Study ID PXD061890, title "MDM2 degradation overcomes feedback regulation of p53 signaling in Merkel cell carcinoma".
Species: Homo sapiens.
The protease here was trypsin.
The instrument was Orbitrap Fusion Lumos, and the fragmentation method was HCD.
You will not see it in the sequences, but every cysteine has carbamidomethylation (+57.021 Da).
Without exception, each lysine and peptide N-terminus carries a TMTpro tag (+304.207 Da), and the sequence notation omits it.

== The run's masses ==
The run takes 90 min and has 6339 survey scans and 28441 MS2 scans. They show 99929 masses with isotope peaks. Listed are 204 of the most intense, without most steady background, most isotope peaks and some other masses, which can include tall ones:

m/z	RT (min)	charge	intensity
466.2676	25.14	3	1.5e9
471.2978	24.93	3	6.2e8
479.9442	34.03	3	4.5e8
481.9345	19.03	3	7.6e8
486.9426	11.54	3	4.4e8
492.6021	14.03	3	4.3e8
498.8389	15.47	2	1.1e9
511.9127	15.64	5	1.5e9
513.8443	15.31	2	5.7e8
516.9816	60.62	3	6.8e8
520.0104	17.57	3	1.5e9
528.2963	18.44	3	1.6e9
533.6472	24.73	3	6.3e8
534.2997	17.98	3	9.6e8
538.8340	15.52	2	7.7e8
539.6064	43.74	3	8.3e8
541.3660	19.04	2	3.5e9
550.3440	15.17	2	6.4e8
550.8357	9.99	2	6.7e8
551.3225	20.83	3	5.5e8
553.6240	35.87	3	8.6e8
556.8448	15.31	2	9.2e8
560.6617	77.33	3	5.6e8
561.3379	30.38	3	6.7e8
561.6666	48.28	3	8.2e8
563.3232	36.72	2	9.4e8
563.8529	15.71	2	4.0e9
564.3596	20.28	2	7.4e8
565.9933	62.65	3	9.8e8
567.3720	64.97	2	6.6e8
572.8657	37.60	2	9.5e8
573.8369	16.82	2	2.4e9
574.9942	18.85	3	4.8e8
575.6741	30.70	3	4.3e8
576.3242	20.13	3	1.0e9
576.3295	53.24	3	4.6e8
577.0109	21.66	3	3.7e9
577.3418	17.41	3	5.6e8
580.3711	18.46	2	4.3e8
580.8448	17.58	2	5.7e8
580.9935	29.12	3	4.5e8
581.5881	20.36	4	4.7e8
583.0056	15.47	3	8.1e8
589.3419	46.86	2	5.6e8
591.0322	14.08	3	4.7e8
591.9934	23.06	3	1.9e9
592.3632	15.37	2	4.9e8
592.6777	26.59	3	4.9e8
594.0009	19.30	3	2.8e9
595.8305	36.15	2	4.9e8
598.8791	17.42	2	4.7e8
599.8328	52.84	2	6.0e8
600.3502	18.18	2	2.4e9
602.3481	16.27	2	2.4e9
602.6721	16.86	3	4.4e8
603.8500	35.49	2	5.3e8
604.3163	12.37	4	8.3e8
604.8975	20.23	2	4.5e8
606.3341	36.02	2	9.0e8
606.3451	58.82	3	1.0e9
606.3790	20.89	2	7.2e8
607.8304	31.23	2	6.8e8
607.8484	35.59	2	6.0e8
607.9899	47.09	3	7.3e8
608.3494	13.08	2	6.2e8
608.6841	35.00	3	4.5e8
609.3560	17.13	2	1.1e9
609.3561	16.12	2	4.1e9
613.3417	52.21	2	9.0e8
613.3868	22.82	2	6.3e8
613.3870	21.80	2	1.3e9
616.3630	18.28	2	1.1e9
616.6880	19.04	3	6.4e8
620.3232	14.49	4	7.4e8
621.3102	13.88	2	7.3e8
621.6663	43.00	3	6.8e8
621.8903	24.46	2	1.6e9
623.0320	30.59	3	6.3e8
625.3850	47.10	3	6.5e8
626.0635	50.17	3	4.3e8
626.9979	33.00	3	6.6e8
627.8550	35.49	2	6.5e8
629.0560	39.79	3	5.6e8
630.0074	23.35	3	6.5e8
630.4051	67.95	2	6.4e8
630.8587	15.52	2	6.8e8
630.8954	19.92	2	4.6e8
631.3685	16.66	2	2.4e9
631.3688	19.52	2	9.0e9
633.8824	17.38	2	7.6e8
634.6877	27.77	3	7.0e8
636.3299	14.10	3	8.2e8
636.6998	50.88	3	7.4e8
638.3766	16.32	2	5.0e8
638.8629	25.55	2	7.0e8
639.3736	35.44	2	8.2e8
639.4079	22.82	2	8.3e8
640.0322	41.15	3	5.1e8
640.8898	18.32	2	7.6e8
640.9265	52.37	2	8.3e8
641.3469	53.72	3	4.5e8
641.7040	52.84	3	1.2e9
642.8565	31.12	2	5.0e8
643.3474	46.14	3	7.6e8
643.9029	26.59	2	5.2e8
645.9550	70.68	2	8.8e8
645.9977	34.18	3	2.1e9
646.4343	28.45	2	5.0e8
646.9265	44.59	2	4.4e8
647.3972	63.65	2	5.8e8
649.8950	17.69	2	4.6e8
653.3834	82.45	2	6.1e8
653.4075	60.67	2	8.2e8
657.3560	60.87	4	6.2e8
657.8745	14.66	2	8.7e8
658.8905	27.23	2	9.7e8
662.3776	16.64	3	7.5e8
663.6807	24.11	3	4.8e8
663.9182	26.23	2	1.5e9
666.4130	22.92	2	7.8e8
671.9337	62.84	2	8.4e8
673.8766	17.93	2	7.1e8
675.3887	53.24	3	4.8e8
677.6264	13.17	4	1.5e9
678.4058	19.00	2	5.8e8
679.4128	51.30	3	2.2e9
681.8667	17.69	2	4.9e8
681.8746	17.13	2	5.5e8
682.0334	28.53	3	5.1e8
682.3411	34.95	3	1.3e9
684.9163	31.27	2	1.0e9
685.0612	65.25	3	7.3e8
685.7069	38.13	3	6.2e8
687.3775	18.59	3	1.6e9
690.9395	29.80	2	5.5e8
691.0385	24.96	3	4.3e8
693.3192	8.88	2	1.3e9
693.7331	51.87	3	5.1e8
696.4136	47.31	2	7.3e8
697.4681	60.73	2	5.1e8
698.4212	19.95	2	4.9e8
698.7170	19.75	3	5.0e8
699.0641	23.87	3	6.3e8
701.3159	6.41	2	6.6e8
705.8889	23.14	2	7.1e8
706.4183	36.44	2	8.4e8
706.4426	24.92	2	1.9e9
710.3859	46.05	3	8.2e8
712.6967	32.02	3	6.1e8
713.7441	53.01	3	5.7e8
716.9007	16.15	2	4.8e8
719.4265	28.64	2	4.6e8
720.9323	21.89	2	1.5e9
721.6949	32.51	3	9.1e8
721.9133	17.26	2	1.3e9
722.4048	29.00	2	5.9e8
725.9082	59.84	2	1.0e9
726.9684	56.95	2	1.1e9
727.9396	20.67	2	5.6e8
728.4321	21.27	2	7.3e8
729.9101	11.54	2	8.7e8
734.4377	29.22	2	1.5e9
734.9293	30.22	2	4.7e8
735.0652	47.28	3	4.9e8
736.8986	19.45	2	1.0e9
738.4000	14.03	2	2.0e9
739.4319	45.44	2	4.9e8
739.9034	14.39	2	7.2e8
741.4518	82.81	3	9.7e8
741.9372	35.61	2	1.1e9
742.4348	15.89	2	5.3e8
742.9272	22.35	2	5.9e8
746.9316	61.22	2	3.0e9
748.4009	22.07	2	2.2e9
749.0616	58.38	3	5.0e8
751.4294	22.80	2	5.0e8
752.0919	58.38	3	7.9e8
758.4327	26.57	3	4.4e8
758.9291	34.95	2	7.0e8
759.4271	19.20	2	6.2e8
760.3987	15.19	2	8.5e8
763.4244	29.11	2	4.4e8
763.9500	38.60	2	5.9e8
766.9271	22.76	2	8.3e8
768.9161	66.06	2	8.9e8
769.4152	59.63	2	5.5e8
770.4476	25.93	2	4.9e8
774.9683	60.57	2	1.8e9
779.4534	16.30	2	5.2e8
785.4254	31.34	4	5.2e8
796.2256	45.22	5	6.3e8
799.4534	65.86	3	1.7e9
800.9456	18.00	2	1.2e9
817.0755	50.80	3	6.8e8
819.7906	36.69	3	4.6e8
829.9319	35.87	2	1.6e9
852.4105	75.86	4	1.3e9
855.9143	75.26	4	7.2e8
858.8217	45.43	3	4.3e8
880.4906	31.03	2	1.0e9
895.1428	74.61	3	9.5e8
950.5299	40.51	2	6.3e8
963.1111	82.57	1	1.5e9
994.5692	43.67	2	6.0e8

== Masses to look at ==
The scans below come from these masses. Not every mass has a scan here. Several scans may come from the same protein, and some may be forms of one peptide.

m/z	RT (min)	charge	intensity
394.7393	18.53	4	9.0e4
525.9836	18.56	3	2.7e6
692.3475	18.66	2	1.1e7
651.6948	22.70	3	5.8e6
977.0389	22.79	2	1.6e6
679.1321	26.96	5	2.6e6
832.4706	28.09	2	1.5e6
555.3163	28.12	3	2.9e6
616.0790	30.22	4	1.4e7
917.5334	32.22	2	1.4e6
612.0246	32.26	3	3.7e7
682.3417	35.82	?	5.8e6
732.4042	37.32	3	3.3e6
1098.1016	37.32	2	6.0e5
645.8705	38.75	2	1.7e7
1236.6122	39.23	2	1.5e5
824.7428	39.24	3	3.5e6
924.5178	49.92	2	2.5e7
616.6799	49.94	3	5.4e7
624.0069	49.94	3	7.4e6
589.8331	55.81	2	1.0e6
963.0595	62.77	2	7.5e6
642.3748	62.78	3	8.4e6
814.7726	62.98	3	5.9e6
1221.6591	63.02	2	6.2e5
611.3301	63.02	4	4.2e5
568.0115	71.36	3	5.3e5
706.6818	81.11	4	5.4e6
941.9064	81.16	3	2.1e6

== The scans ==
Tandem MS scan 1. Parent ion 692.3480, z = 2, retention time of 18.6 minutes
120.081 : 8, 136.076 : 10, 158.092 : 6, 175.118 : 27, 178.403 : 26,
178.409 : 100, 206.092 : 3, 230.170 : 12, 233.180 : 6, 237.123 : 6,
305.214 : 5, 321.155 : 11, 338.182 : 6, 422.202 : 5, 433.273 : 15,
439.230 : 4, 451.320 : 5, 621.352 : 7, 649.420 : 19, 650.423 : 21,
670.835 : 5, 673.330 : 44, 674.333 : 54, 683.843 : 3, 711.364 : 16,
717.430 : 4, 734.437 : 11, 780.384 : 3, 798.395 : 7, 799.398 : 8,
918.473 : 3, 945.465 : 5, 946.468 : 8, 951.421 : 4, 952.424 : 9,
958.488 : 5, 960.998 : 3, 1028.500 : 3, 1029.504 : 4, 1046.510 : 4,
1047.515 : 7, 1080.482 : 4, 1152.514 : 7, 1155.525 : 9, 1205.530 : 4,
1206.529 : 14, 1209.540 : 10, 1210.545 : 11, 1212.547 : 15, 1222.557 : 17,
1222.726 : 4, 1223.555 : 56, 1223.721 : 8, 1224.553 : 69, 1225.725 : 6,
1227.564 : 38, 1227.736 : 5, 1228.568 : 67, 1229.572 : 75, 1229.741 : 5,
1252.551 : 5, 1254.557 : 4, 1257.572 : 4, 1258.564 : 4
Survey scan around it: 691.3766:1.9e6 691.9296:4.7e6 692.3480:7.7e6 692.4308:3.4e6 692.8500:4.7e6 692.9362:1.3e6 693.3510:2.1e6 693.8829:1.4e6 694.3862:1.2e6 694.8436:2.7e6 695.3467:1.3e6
Peptide call: QYDSFTYR [very high]
Fragment annotation:
120.081 F immonium
136.076 Y immonium
158.092 y1-NH3
175.118 y1
305.214 whole tag
321.155 y2-NH3
338.182 y2
422.202 y3-NH3
433.273 b1
439.230 y3
673.330 y5
711.364 b3
780.384 b4-H2O
798.395 b4
945.465 b5
951.421 y7
1028.500 b6-H2O
1029.504 b6-H2O isotope
1046.510 b6

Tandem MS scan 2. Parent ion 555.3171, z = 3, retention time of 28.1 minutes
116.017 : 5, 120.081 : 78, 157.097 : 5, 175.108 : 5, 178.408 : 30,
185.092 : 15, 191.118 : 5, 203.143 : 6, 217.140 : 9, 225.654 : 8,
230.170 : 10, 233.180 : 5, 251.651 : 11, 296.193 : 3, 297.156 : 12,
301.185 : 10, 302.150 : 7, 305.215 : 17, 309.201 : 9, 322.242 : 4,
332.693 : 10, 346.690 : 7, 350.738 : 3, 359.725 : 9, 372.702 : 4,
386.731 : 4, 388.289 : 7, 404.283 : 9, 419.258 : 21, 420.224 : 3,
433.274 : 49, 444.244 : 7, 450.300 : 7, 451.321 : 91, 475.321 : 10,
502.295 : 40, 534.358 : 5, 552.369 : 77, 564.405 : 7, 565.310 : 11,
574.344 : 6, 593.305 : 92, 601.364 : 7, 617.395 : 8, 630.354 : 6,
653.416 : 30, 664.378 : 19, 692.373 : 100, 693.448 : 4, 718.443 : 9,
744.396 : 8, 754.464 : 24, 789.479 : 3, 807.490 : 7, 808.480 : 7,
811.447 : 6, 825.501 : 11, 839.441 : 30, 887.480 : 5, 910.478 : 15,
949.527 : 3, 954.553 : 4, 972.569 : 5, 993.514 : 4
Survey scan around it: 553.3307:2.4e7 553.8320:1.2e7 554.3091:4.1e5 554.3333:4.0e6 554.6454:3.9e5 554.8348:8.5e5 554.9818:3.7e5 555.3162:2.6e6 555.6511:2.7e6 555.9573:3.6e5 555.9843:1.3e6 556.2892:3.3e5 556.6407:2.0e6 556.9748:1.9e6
Peptide call: QCVFATTTK [very high]
Fragment annotation:
120.081 F immonium
305.215 whole tag
433.274 b1
451.321 y1
534.358 y2-H2O
552.369 y2
565.310 a2
593.305 b2
653.416 y3
664.378 a3
692.373 b3
754.464 y4
807.490 y5-H2O
808.480 y5-NH3
811.447 a4
825.501 y5
839.441 b4
910.478 b5
954.553 y6-H2O
972.569 y6
993.514 b6-H2O

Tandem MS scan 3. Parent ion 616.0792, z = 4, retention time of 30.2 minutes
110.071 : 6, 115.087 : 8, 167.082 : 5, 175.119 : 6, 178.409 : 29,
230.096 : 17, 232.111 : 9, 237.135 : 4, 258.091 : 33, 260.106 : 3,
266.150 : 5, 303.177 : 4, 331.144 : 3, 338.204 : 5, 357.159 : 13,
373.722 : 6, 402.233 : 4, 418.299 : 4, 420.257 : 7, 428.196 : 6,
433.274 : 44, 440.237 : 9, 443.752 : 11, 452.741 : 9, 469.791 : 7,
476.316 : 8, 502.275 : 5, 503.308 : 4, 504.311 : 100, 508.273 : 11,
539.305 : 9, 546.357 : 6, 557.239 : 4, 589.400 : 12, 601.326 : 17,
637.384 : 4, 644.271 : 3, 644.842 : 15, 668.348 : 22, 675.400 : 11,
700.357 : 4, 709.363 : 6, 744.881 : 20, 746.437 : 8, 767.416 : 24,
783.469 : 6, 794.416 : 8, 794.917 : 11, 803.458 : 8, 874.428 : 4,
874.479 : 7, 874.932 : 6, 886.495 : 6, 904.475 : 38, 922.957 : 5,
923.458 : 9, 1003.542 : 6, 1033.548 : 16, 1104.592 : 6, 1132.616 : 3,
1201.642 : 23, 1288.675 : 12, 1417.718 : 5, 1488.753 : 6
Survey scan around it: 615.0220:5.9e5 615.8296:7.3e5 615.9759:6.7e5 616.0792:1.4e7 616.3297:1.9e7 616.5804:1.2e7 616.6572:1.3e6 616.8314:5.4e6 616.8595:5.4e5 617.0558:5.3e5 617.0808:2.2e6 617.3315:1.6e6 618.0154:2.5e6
Peptide call: QALPCVAESPTVHVEVHQR [very high]
Fragment annotation:
110.071 H immonium
175.119 y1
230.096 internal PC-CO
232.111 internal CV-CO
237.135 internal VH
258.091 internal PC
260.106 internal CV
303.177 y2
331.144 internal CVA
357.159 internal PCV
428.196 internal PCVA
433.274 b1
440.237 y3
452.741 y7++
476.316 a2
502.275 y8++
504.311 b2
539.305 y4
557.239 internal PCVAE
589.400 a3
601.326 y10++
644.271 internal PCVAES
644.842 y11++
668.348 y5
700.357 y12-H2O++
709.363 y12++
744.881 y13++
767.416 y6
794.416 y14++
794.917 y14++ isotope
874.428 y15++
874.479 b5
874.932 y15++ isotope
904.475 y7
922.957 y16++
923.458 y16++ isotope
1003.542 y8
1104.592 y9
1201.642 y10
1288.675 y11
1417.718 y12
1488.753 y13

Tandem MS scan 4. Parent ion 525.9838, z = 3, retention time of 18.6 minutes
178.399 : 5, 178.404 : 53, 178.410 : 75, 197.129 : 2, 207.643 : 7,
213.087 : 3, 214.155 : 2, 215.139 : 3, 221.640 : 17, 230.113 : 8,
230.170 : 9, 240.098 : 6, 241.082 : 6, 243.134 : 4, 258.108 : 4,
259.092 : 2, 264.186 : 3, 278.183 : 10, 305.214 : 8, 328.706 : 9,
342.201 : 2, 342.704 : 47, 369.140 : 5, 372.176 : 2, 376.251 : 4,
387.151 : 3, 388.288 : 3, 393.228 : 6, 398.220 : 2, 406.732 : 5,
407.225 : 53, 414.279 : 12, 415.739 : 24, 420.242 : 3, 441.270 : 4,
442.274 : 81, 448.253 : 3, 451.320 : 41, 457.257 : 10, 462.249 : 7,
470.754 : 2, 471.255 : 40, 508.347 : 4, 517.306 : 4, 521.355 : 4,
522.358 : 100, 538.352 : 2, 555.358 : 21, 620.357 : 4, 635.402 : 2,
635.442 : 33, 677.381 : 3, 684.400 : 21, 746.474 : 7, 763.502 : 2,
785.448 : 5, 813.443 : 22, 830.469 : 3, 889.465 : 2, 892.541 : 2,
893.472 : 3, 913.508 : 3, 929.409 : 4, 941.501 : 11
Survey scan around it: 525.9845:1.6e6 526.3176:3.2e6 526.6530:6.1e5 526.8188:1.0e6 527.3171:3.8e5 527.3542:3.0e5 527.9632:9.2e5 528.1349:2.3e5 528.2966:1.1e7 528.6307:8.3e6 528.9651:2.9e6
Peptide call: HLEEQIAK [very high]
Fragment annotation:
215.139 internal LE-CO
221.640 b1++
230.113 internal EQ-CO
240.098 internal EQ-H2O
241.082 internal EE-H2O
243.134 internal LE
258.108 internal EQ
259.092 internal EE
278.183 b2++
305.214 whole tag
342.704 b3++
369.140 internal EEQ-H2O
372.176 internal LEE
387.151 internal EEQ
398.220 b4-H2O++
407.225 b4++
414.279 a1
442.274 b1
451.320 y1
462.249 b5-H2O++
471.255 b5++
522.358 y2
555.358 b2
635.442 y3
684.400 b3
746.474 y4-NH3
763.502 y4
785.448 a4
813.443 b4
892.541 y5
913.508 a5
941.501 b5

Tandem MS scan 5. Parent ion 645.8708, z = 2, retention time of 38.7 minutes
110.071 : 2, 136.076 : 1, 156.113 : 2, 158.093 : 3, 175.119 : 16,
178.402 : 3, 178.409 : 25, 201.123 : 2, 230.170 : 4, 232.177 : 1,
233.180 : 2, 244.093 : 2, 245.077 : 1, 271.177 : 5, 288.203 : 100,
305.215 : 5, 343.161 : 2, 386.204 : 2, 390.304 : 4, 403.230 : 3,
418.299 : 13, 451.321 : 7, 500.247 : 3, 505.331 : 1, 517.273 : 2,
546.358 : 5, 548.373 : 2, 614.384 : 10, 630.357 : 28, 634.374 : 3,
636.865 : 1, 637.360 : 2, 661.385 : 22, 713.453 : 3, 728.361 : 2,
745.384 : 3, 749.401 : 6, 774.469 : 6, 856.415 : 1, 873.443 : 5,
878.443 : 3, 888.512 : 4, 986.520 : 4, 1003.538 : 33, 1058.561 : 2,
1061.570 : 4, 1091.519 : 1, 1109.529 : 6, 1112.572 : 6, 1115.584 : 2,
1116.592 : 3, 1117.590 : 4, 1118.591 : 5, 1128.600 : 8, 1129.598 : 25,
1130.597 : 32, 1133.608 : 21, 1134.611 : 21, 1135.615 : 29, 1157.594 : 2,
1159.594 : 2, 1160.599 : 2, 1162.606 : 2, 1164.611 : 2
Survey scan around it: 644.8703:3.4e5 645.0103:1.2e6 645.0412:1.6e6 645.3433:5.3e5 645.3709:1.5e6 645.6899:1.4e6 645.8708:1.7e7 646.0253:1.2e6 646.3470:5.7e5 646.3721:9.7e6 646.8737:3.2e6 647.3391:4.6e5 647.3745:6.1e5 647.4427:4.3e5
Peptide call: LQDLNDLR [very high]
Fragment annotation:
158.093 y1-NH3
175.119 y1
244.093 internal QD
271.177 y2-NH3
288.203 y2
305.215 whole tag
343.161 internal DLN
386.204 y3-NH3
390.304 a1
403.230 y3
418.299 b1
500.247 y4-NH3
517.273 y4
546.358 b2
630.357 y5
636.865 p-H2O++
637.360 p-NH3++
661.385 b3
728.361 y6-NH3
745.384 y6
774.469 b4
856.415 y7-NH3
873.443 y7
888.512 b5
986.520 b6-NH3
1003.538 b6

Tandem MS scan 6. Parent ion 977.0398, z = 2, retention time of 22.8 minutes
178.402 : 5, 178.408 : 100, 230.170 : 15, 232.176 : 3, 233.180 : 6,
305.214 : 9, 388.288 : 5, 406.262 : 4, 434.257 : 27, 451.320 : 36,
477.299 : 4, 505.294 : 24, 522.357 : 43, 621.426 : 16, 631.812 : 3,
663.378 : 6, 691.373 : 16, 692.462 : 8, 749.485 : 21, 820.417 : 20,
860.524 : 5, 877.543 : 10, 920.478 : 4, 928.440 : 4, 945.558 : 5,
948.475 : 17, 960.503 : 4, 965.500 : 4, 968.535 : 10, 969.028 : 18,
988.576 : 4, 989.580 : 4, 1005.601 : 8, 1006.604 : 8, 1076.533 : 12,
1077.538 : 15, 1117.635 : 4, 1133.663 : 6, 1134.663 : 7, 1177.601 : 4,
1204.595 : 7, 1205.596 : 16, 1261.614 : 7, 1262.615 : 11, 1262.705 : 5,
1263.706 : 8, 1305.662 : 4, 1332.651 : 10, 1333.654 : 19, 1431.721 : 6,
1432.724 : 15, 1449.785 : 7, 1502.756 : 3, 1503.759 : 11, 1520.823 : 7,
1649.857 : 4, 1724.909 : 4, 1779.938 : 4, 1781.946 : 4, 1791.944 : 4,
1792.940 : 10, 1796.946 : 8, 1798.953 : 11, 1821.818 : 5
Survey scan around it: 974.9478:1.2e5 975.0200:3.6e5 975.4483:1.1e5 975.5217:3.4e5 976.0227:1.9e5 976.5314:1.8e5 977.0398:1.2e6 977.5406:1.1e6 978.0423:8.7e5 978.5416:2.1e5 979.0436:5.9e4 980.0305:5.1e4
Peptide call: EAWEQQQGAVAK [very high]
Fragment annotation:
305.214 whole tag
406.262 a1
434.257 b1
451.320 y1
477.299 a2
505.294 b2
522.357 y2
621.426 y3
663.378 a3
691.373 b3
692.462 y4
749.485 y5
820.417 b4
860.524 y6-NH3
877.543 y6
920.478 a5
948.475 b5
988.576 y7-NH3
989.580 y7-NH3 isotope
1005.601 y7
1006.604 y7 isotope
1076.533 b6
1077.538 b6 isotope
1133.663 y8
1134.663 y8 isotope
1204.595 b7
1261.614 b8
1262.615 b8 isotope
1262.705 y9
1332.651 b9
1431.721 b10
1502.756 b11

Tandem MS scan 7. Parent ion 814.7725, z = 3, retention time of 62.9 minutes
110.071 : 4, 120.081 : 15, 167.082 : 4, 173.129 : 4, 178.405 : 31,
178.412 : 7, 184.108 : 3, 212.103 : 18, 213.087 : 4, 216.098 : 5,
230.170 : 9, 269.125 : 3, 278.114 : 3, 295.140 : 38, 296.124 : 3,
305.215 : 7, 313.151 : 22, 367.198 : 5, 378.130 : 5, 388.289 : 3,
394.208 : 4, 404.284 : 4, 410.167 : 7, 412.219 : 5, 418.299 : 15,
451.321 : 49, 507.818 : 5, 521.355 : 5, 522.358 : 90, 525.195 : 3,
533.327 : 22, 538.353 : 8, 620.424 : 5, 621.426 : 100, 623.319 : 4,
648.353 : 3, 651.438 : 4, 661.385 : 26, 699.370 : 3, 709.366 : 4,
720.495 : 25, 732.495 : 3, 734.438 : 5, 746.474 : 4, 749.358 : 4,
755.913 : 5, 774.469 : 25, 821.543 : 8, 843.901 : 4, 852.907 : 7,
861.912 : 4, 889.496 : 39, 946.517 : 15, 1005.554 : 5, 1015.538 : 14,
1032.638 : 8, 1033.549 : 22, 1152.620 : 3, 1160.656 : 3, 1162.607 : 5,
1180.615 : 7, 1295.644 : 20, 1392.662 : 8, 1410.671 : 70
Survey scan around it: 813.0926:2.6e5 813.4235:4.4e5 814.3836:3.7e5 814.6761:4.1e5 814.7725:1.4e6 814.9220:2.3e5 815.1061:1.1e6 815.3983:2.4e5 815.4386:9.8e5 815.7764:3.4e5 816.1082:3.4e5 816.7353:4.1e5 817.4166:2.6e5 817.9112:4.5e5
Peptide call: LDQLDGSFDDPNTVVAK [very high]
Fragment annotation:
120.081 F immonium
184.108 internal PN-CO
212.103 internal PN
213.087 internal DP
216.098 internal NT
295.140 internal PNT-H2O
305.215 whole tag
313.151 internal PNT
378.130 internal FDD
412.219 internal PNTV
418.299 b1
451.321 y1
507.818 y7-H2O++
522.358 y2
533.327 b2
621.426 y3
661.385 b3
720.495 y4
746.474 a4
774.469 b4
821.543 y5
889.496 b5
946.517 b6
1005.554 a7
1015.538 b7-H2O
1032.638 y7
1033.549 b7
1152.620 a8
1162.607 b8-H2O
1180.615 b8
1295.644 b9
1392.662 b10-H2O
1410.671 b10

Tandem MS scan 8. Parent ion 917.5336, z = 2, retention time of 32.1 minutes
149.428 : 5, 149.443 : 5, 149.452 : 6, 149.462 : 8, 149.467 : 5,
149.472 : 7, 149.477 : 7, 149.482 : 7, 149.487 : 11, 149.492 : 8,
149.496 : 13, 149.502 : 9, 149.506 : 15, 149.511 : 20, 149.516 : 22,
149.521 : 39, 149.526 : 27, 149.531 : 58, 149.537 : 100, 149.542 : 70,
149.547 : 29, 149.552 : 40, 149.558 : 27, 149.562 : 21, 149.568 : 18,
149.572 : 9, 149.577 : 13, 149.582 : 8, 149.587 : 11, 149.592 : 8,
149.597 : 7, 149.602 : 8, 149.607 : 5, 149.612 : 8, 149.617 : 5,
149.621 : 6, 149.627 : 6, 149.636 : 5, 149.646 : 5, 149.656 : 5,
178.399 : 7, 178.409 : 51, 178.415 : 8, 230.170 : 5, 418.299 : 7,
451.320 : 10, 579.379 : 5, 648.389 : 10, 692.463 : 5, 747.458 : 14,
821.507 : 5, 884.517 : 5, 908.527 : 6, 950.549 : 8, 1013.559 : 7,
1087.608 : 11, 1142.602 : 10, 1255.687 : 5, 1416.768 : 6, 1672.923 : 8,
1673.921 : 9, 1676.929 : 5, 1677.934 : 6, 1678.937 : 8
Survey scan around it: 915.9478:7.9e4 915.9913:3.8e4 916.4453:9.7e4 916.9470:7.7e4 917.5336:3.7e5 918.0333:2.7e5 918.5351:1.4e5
Peptide call: LTEVHEELQK [high]
Fragment annotation:
418.299 b1
451.320 y1
579.379 y2
648.389 b3
692.463 y3
747.458 b4
821.507 y4
884.517 b5
908.527 p-H2O++
950.549 y5
1013.559 b6
1087.608 y6
1142.602 b7
1255.687 b8
1416.768 y9

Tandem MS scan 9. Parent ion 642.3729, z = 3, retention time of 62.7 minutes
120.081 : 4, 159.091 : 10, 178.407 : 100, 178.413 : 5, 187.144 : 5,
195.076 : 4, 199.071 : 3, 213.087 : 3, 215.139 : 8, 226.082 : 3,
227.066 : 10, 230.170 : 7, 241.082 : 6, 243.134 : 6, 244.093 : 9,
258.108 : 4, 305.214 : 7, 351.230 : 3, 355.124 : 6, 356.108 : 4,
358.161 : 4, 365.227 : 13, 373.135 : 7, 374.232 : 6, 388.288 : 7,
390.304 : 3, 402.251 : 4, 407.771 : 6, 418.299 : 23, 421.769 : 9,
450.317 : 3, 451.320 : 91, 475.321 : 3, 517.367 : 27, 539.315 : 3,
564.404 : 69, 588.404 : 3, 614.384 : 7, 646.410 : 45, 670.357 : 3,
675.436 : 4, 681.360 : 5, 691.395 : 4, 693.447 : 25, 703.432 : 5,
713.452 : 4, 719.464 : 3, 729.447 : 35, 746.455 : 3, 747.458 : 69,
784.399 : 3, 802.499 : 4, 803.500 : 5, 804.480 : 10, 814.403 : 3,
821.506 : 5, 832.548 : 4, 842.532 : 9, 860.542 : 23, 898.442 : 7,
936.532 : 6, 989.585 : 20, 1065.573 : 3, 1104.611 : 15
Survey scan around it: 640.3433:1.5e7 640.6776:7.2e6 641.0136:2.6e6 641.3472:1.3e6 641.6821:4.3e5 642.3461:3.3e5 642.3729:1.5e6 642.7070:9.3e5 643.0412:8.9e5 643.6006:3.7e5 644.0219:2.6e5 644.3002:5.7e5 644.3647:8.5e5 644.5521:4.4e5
Peptide call: LVETLEDQELK [very high]
Fragment annotation:
187.144 internal TL-CO
215.139 internal TL
243.134 internal LE
244.093 internal DQ
258.108 internal QE
305.214 whole tag
355.124 internal EDQ-H2O
358.161 internal LED
373.135 internal EDQ
390.304 a1
402.251 y4-H2O++
418.299 b1
451.320 y1
517.367 b2
564.404 y2
646.410 b3
675.436 y3-H2O
693.447 y3
719.464 a4
729.447 b4-H2O
747.458 b4
803.500 y4-H2O
804.480 y4-NH3
821.506 y4
832.548 a5
842.532 b5-H2O
860.542 b5
936.532 y5
989.585 b6
1065.573 y6
1104.611 b7

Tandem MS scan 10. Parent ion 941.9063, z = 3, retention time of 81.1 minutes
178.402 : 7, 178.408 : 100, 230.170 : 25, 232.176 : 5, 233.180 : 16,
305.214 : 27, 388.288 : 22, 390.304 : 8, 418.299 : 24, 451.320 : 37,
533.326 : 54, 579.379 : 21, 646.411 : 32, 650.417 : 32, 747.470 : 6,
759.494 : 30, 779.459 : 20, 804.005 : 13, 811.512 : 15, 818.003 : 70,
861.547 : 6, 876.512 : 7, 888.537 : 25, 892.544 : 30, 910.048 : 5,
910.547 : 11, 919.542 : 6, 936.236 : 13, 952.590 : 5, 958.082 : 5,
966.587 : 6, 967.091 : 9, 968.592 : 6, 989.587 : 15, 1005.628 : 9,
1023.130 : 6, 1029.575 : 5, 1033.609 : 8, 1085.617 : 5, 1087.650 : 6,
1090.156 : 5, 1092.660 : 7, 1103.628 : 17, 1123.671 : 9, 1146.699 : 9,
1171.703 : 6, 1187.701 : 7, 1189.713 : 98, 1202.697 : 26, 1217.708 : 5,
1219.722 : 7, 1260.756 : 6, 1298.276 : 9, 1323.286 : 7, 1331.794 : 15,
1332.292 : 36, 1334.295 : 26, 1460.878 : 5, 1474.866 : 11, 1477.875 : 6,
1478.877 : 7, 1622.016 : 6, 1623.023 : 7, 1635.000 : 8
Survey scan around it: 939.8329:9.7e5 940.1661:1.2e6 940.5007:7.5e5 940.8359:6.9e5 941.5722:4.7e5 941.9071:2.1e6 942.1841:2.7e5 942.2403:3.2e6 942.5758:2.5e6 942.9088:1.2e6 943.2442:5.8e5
Peptide call: LDIIETNVKPSILEAQK [very high]
Fragment annotation:
305.214 whole tag
390.304 a1
418.299 b1
451.320 y1
533.326 b2
579.379 y2
646.411 b3
650.417 y3
747.470 internal TNVK
759.494 b4
779.459 y4
811.512 y9++
818.003 b9++
888.537 b5
892.544 y5
910.048 b11++
936.236 p-NH3+++
958.082 b12-NH3++
966.587 b12++
967.091 b12++ isotope
968.592 y12++
989.587 b6
1005.628 y6
1023.130 b13++
1085.617 b7-H2O
1087.650 b14++
1092.660 y7
1103.628 b7
1171.703 y8-H2O
1189.713 y8
1202.697 b8
1622.016 y9
1623.023 y9 isotope
1635.000 b9

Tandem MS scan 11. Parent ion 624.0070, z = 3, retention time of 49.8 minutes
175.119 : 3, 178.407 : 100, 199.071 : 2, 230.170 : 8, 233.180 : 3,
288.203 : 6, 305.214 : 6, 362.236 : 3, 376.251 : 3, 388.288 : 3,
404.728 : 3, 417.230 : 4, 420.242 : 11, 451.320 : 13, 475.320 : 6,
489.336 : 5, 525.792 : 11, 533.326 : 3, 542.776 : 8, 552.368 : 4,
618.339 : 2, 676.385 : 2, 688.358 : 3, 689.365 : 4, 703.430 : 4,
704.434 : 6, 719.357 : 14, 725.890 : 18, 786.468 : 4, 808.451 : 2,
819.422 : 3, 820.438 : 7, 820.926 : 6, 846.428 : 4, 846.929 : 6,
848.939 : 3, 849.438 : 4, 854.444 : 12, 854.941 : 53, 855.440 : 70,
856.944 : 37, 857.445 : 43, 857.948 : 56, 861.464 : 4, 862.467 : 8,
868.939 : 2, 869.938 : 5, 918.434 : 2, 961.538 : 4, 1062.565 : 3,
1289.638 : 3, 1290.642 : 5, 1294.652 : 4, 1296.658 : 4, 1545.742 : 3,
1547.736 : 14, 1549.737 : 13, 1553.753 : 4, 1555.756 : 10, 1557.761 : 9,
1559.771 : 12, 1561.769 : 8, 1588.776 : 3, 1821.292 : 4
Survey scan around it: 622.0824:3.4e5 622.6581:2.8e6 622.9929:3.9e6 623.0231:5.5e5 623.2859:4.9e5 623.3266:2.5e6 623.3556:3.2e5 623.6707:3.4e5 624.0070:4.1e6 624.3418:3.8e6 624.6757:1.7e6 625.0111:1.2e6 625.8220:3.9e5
Peptide call: unidentified

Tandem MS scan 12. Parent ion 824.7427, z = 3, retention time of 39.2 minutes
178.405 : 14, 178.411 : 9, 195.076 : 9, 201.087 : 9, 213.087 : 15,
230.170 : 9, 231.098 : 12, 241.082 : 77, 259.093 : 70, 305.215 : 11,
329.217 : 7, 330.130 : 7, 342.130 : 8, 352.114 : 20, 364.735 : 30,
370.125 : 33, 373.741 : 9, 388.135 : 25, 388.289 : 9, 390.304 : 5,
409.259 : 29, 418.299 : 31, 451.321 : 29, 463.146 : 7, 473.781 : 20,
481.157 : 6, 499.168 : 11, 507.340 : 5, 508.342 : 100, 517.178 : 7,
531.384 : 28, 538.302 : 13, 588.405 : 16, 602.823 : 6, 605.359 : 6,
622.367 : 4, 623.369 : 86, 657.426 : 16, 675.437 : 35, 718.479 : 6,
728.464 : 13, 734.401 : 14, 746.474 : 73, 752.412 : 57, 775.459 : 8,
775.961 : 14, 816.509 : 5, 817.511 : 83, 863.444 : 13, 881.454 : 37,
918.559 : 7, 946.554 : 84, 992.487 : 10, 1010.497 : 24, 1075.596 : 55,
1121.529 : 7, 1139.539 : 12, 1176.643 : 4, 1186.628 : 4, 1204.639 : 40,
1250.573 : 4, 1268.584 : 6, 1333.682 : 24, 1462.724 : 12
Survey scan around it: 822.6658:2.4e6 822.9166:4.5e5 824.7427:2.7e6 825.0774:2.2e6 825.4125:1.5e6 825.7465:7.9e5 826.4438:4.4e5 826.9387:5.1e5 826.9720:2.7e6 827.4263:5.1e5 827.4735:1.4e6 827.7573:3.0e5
Peptide call: LLGSAAEEEEEEEEDGK [very high]
Fragment annotation:
201.087 internal AE
231.098 internal EE-CO
241.082 internal EE-H2O
259.093 internal EE
305.215 whole tag
330.130 internal AEE
370.125 internal EEE-H2O
388.135 internal EEE
390.304 a1
418.299 b1
451.321 y1
508.342 y2
517.178 internal EEEE
531.384 b2
588.405 b3
605.359 y3-H2O
623.369 y3
657.426 b4-H2O
675.437 b4
718.479 a5
728.464 b5-H2O
734.401 y4-H2O
746.474 b5
752.412 y4
817.511 b6
863.444 y5-H2O
881.454 y5
918.559 a7
946.554 b7
992.487 y6-H2O
1010.497 y6
1075.596 b8
1121.529 y7-H2O
1139.539 y7
1176.643 a9
1186.628 b9-H2O
1204.639 b9
1250.573 y8-H2O
1268.584 y8
1333.682 b10
1462.724 b11

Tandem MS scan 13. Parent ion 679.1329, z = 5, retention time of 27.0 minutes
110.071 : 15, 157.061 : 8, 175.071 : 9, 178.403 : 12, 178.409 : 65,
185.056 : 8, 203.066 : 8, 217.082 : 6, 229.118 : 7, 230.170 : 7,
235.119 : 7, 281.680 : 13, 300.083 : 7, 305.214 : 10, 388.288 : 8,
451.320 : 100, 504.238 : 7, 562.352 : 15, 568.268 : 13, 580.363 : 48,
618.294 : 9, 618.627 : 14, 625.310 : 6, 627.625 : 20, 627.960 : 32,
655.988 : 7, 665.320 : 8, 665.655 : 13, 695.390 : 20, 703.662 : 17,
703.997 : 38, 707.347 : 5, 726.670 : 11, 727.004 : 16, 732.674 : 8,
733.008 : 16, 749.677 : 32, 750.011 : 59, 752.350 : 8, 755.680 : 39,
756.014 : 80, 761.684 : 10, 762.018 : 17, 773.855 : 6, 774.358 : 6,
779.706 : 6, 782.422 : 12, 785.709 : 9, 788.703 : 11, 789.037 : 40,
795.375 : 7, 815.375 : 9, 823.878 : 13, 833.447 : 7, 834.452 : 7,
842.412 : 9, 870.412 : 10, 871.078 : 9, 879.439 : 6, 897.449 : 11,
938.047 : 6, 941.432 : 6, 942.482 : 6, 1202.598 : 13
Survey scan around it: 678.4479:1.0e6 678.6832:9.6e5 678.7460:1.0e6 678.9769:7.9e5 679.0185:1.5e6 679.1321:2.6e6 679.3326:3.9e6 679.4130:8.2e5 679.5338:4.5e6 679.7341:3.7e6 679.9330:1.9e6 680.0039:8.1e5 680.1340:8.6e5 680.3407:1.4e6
Peptide call: CGQGYHQLCHTPHIDSSVIDSDEK [very high]
Fragment annotation:
110.071 H immonium
281.680 y2-H2O++
305.214 whole tag
451.320 y1
504.238 b6++
562.352 y2-H2O
568.268 b7++
580.363 y2
627.625 b13+++
627.960 b13+++ isotope
665.320 b14+++
665.655 b14+++ isotope
695.390 y3
703.662 b15+++
703.997 b15+++ isotope
707.347 b4
732.674 b16+++
733.008 b16+++ isotope
761.684 b17+++
762.018 b17+++ isotope
782.422 y4
823.878 b11++
842.412 a5
870.412 b5
879.439 y5-H2O
897.449 y5

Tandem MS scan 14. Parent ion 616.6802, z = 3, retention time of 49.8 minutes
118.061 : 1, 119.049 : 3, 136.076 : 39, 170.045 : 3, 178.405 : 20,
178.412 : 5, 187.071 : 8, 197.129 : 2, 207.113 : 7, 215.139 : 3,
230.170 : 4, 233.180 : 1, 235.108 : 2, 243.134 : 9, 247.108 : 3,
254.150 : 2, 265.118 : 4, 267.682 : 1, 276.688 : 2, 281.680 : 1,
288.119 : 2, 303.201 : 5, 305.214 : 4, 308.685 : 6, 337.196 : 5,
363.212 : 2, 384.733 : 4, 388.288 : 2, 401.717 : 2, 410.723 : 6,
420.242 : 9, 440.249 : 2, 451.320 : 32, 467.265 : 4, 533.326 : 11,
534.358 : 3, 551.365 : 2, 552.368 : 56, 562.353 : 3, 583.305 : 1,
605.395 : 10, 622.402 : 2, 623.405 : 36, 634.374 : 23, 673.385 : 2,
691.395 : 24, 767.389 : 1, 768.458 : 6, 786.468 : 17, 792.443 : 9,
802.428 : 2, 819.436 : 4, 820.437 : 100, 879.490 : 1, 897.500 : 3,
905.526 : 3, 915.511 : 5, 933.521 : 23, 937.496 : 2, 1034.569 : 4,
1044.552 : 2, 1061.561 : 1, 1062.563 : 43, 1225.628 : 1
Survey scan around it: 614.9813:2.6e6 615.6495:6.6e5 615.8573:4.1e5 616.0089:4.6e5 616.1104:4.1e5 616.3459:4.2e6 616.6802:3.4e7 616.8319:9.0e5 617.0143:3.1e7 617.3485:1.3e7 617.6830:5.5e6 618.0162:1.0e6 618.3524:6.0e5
Peptide call: DLTGELEYATK [very high]
Fragment annotation:
136.076 Y immonium
187.071 internal GE
197.129 internal LT-H2O
207.113 internal YA-CO
215.139 internal LT
235.108 internal YA
243.134 internal EL
267.682 y2-H2O++
276.688 y2++
288.119 internal TGE
303.201 y3-H2O++
305.214 whole tag
384.733 y4-H2O++
420.242 b1
451.320 y1
533.326 b2
534.358 y2-H2O
552.368 y2
605.395 y3-H2O
623.405 y3
634.374 b3
673.385 b4-H2O
691.395 b4
768.458 y4-H2O
786.468 y4
792.443 a5
802.428 b5-H2O
820.437 b5
897.500 y5-H2O
905.526 a6
915.511 y5
933.521 b6
1034.569 a7
1044.552 b7-H2O
1062.563 b7
1225.628 b8

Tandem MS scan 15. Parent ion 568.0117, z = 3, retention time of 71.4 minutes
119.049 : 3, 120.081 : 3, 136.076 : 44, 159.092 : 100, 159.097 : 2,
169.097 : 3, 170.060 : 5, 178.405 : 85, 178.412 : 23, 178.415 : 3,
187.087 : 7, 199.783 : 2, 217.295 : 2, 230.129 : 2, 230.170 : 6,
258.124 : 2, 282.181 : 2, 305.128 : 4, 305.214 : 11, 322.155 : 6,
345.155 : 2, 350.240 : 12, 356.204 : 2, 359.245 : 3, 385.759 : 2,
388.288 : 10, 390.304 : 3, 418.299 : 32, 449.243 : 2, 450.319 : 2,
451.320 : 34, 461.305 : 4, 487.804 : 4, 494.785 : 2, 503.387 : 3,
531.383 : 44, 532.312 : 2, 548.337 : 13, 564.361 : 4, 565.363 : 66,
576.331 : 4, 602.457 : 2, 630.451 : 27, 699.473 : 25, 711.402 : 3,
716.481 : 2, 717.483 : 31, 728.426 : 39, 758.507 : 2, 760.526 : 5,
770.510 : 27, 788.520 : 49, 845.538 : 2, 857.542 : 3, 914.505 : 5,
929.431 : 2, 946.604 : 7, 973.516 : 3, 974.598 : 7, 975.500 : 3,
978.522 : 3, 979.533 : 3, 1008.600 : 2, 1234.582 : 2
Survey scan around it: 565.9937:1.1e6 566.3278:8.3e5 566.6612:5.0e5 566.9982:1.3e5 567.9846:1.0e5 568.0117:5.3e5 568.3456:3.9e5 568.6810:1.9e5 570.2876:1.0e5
Peptide call: LIVSAWYNK [very high]
Fragment annotation:
136.076 Y immonium
159.092 W immonium
230.129 internal AW-CO
258.124 internal AW
305.214 whole tag
345.155 internal SAW
356.204 y3-NH3++
390.304 a1
418.299 b1
449.243 y4-NH3++
451.320 y1
503.387 a2
531.383 b2
548.337 y2-NH3
565.363 y2
602.457 a3
630.451 b3
699.473 b4-H2O
711.402 y3-NH3
717.483 b4
728.426 y3
760.526 a5
770.510 b5-H2O
788.520 b5
914.505 y4
946.604 a6
974.598 b6

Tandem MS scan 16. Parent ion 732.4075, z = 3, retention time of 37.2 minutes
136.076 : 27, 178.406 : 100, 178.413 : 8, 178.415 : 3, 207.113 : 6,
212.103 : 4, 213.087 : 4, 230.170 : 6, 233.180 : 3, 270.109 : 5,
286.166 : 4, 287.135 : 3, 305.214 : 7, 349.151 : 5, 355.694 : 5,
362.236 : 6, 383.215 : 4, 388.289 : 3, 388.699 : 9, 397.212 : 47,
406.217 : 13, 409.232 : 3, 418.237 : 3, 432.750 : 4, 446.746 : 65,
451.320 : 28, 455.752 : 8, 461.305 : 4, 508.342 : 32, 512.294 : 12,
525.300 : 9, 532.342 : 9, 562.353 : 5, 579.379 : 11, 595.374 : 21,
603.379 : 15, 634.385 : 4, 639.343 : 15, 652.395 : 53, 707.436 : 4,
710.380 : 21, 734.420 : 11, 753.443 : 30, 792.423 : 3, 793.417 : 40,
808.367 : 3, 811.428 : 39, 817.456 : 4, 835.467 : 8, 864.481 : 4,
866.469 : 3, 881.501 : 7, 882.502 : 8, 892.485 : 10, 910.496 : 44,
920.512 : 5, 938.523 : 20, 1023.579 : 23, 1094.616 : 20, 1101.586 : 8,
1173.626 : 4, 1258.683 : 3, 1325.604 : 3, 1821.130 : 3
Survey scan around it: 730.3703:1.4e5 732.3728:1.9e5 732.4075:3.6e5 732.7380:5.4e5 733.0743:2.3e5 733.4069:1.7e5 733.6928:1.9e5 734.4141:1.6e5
Peptide call: GYNATVLAYGQTGSGK [very high]
Fragment annotation:
136.076 Y immonium
287.135 internal NAT
305.214 whole tag
349.151 internal YNA
362.236 b1
451.320 y1
508.342 y2
525.300 b2
595.374 y3
634.385 y4-H2O
639.343 b3
652.395 y4
710.380 b4
753.443 y5
793.417 b5-H2O
811.428 b5
864.481 y6-NH3
881.501 y6
882.502 a6
892.485 b6-H2O
910.496 b6
920.512 y7-H2O
938.523 y7
1023.579 b7
1094.616 b8
1101.586 y8

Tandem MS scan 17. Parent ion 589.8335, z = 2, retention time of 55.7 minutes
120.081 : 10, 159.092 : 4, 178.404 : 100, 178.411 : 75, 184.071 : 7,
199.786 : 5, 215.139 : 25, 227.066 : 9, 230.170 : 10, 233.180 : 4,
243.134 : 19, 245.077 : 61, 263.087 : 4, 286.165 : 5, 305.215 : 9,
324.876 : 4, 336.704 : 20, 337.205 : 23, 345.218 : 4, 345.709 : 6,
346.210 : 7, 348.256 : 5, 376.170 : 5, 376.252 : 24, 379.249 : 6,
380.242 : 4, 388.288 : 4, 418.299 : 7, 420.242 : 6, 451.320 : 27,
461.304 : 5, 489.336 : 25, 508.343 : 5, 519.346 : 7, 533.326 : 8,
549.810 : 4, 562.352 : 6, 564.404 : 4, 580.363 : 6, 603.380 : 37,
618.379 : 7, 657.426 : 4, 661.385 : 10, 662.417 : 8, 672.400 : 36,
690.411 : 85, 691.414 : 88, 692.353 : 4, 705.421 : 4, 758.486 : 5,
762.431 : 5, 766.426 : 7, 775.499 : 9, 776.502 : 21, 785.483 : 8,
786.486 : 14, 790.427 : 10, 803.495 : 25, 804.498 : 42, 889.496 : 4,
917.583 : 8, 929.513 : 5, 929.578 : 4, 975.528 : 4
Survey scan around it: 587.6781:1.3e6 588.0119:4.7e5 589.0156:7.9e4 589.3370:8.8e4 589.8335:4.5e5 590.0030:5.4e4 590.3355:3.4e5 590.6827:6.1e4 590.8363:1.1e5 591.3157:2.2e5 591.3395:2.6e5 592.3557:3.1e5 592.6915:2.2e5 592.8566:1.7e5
Peptide call: ALNSILED [very high]
Fragment annotation:
245.077 y2-H2O
263.087 y2
305.215 whole tag
348.256 a1
376.170 y3
376.252 b1
489.336 b2
603.380 b3
662.417 a4
672.400 b4-H2O
690.411 b4
775.499 a5
785.483 b5-H2O
803.495 b5

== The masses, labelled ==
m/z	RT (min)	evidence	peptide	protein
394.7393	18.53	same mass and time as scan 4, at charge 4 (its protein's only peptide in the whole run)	HLEEQIAK	NDC80 (rests on one peptide)
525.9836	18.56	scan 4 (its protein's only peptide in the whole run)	HLEEQIAK	NDC80 (rests on one peptide)
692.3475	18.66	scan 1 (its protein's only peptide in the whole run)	QYDSFTYR	TMED3 (rests on one peptide)
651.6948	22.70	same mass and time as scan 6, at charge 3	EAWEQQQGAVAK	NOP9
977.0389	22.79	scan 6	EAWEQQQGAVAK	NOP9
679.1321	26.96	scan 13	CGQGYHQLCHTPHIDSSVIDSDEK	MTF2
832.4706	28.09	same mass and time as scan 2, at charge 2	QCVFATTTK	MTF2
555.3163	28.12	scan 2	QCVFATTTK	MTF2
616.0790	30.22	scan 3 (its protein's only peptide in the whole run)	QALPCVAESPTVHVEVHQR	TRIP13 (rests on one peptide)
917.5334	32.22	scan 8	LTEVHEELQK	HOOK1
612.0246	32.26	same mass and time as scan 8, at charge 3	LTEVHEELQK	HOOK1
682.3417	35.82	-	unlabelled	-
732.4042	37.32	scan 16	GYNATVLAYGQTGSGK	KIF4A (or a close relative)
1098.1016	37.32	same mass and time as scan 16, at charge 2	GYNATVLAYGQTGSGK	KIF4A (or a close relative)
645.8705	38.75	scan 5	LQDLNDLR	HOOK1
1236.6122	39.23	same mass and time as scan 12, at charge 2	LLGSAAEEEEEEEEDGK	NOP9
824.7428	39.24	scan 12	LLGSAAEEEEEEEEDGK	NOP9
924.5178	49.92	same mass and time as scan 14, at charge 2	DLTGELEYATK	PITHD1
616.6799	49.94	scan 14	DLTGELEYATK	PITHD1
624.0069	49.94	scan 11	unlabelled	-
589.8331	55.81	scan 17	ALNSILED	NOP9
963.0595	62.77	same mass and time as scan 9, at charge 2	LVETLEDQELK	KIF4A (or a close relative)
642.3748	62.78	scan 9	LVETLEDQELK	KIF4A (or a close relative)
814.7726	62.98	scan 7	LDQLDGSFDDPNTVVAK	HOOK1
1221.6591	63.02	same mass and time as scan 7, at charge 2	LDQLDGSFDDPNTVVAK	HOOK1
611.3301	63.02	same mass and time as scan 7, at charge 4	LDQLDGSFDDPNTVVAK	HOOK1
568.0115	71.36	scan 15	LIVSAWYNK	HOOK1
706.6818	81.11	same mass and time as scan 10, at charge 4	LDIIETNVKPSILEAQK	ELP1
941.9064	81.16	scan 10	LDIIETNVKPSILEAQK	ELP1

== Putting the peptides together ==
- Scans 2 and 13: 2 peptides of Metal-response element-binding transcription factor 2 (MTF2, Q9Y483). These scans cover residues 125-148 and 153-161 of its 593 residues.
- Scans 5, 7, 8 and 15: 4 peptides of Protein Hook homolog 1 (HOOK1, Q9UJC3). These scans cover residues 229-245, 330-337, 557-566 and 664-672 of its 728 residues.
- Scans 6, 12 and 17: 3 peptides of Nucleolar protein 9 (NOP9, Q86U38). These scans cover residues 156-172, 614-625 and 629-636 of its 636 residues.
- Scans 9 and 16: 2 peptides of Chromosome-associated kinesin KIF4A (KIF4A, O95239). These scans cover residues 79-94 and 450-460 of its 1232 residues. Each could also come from a close relative.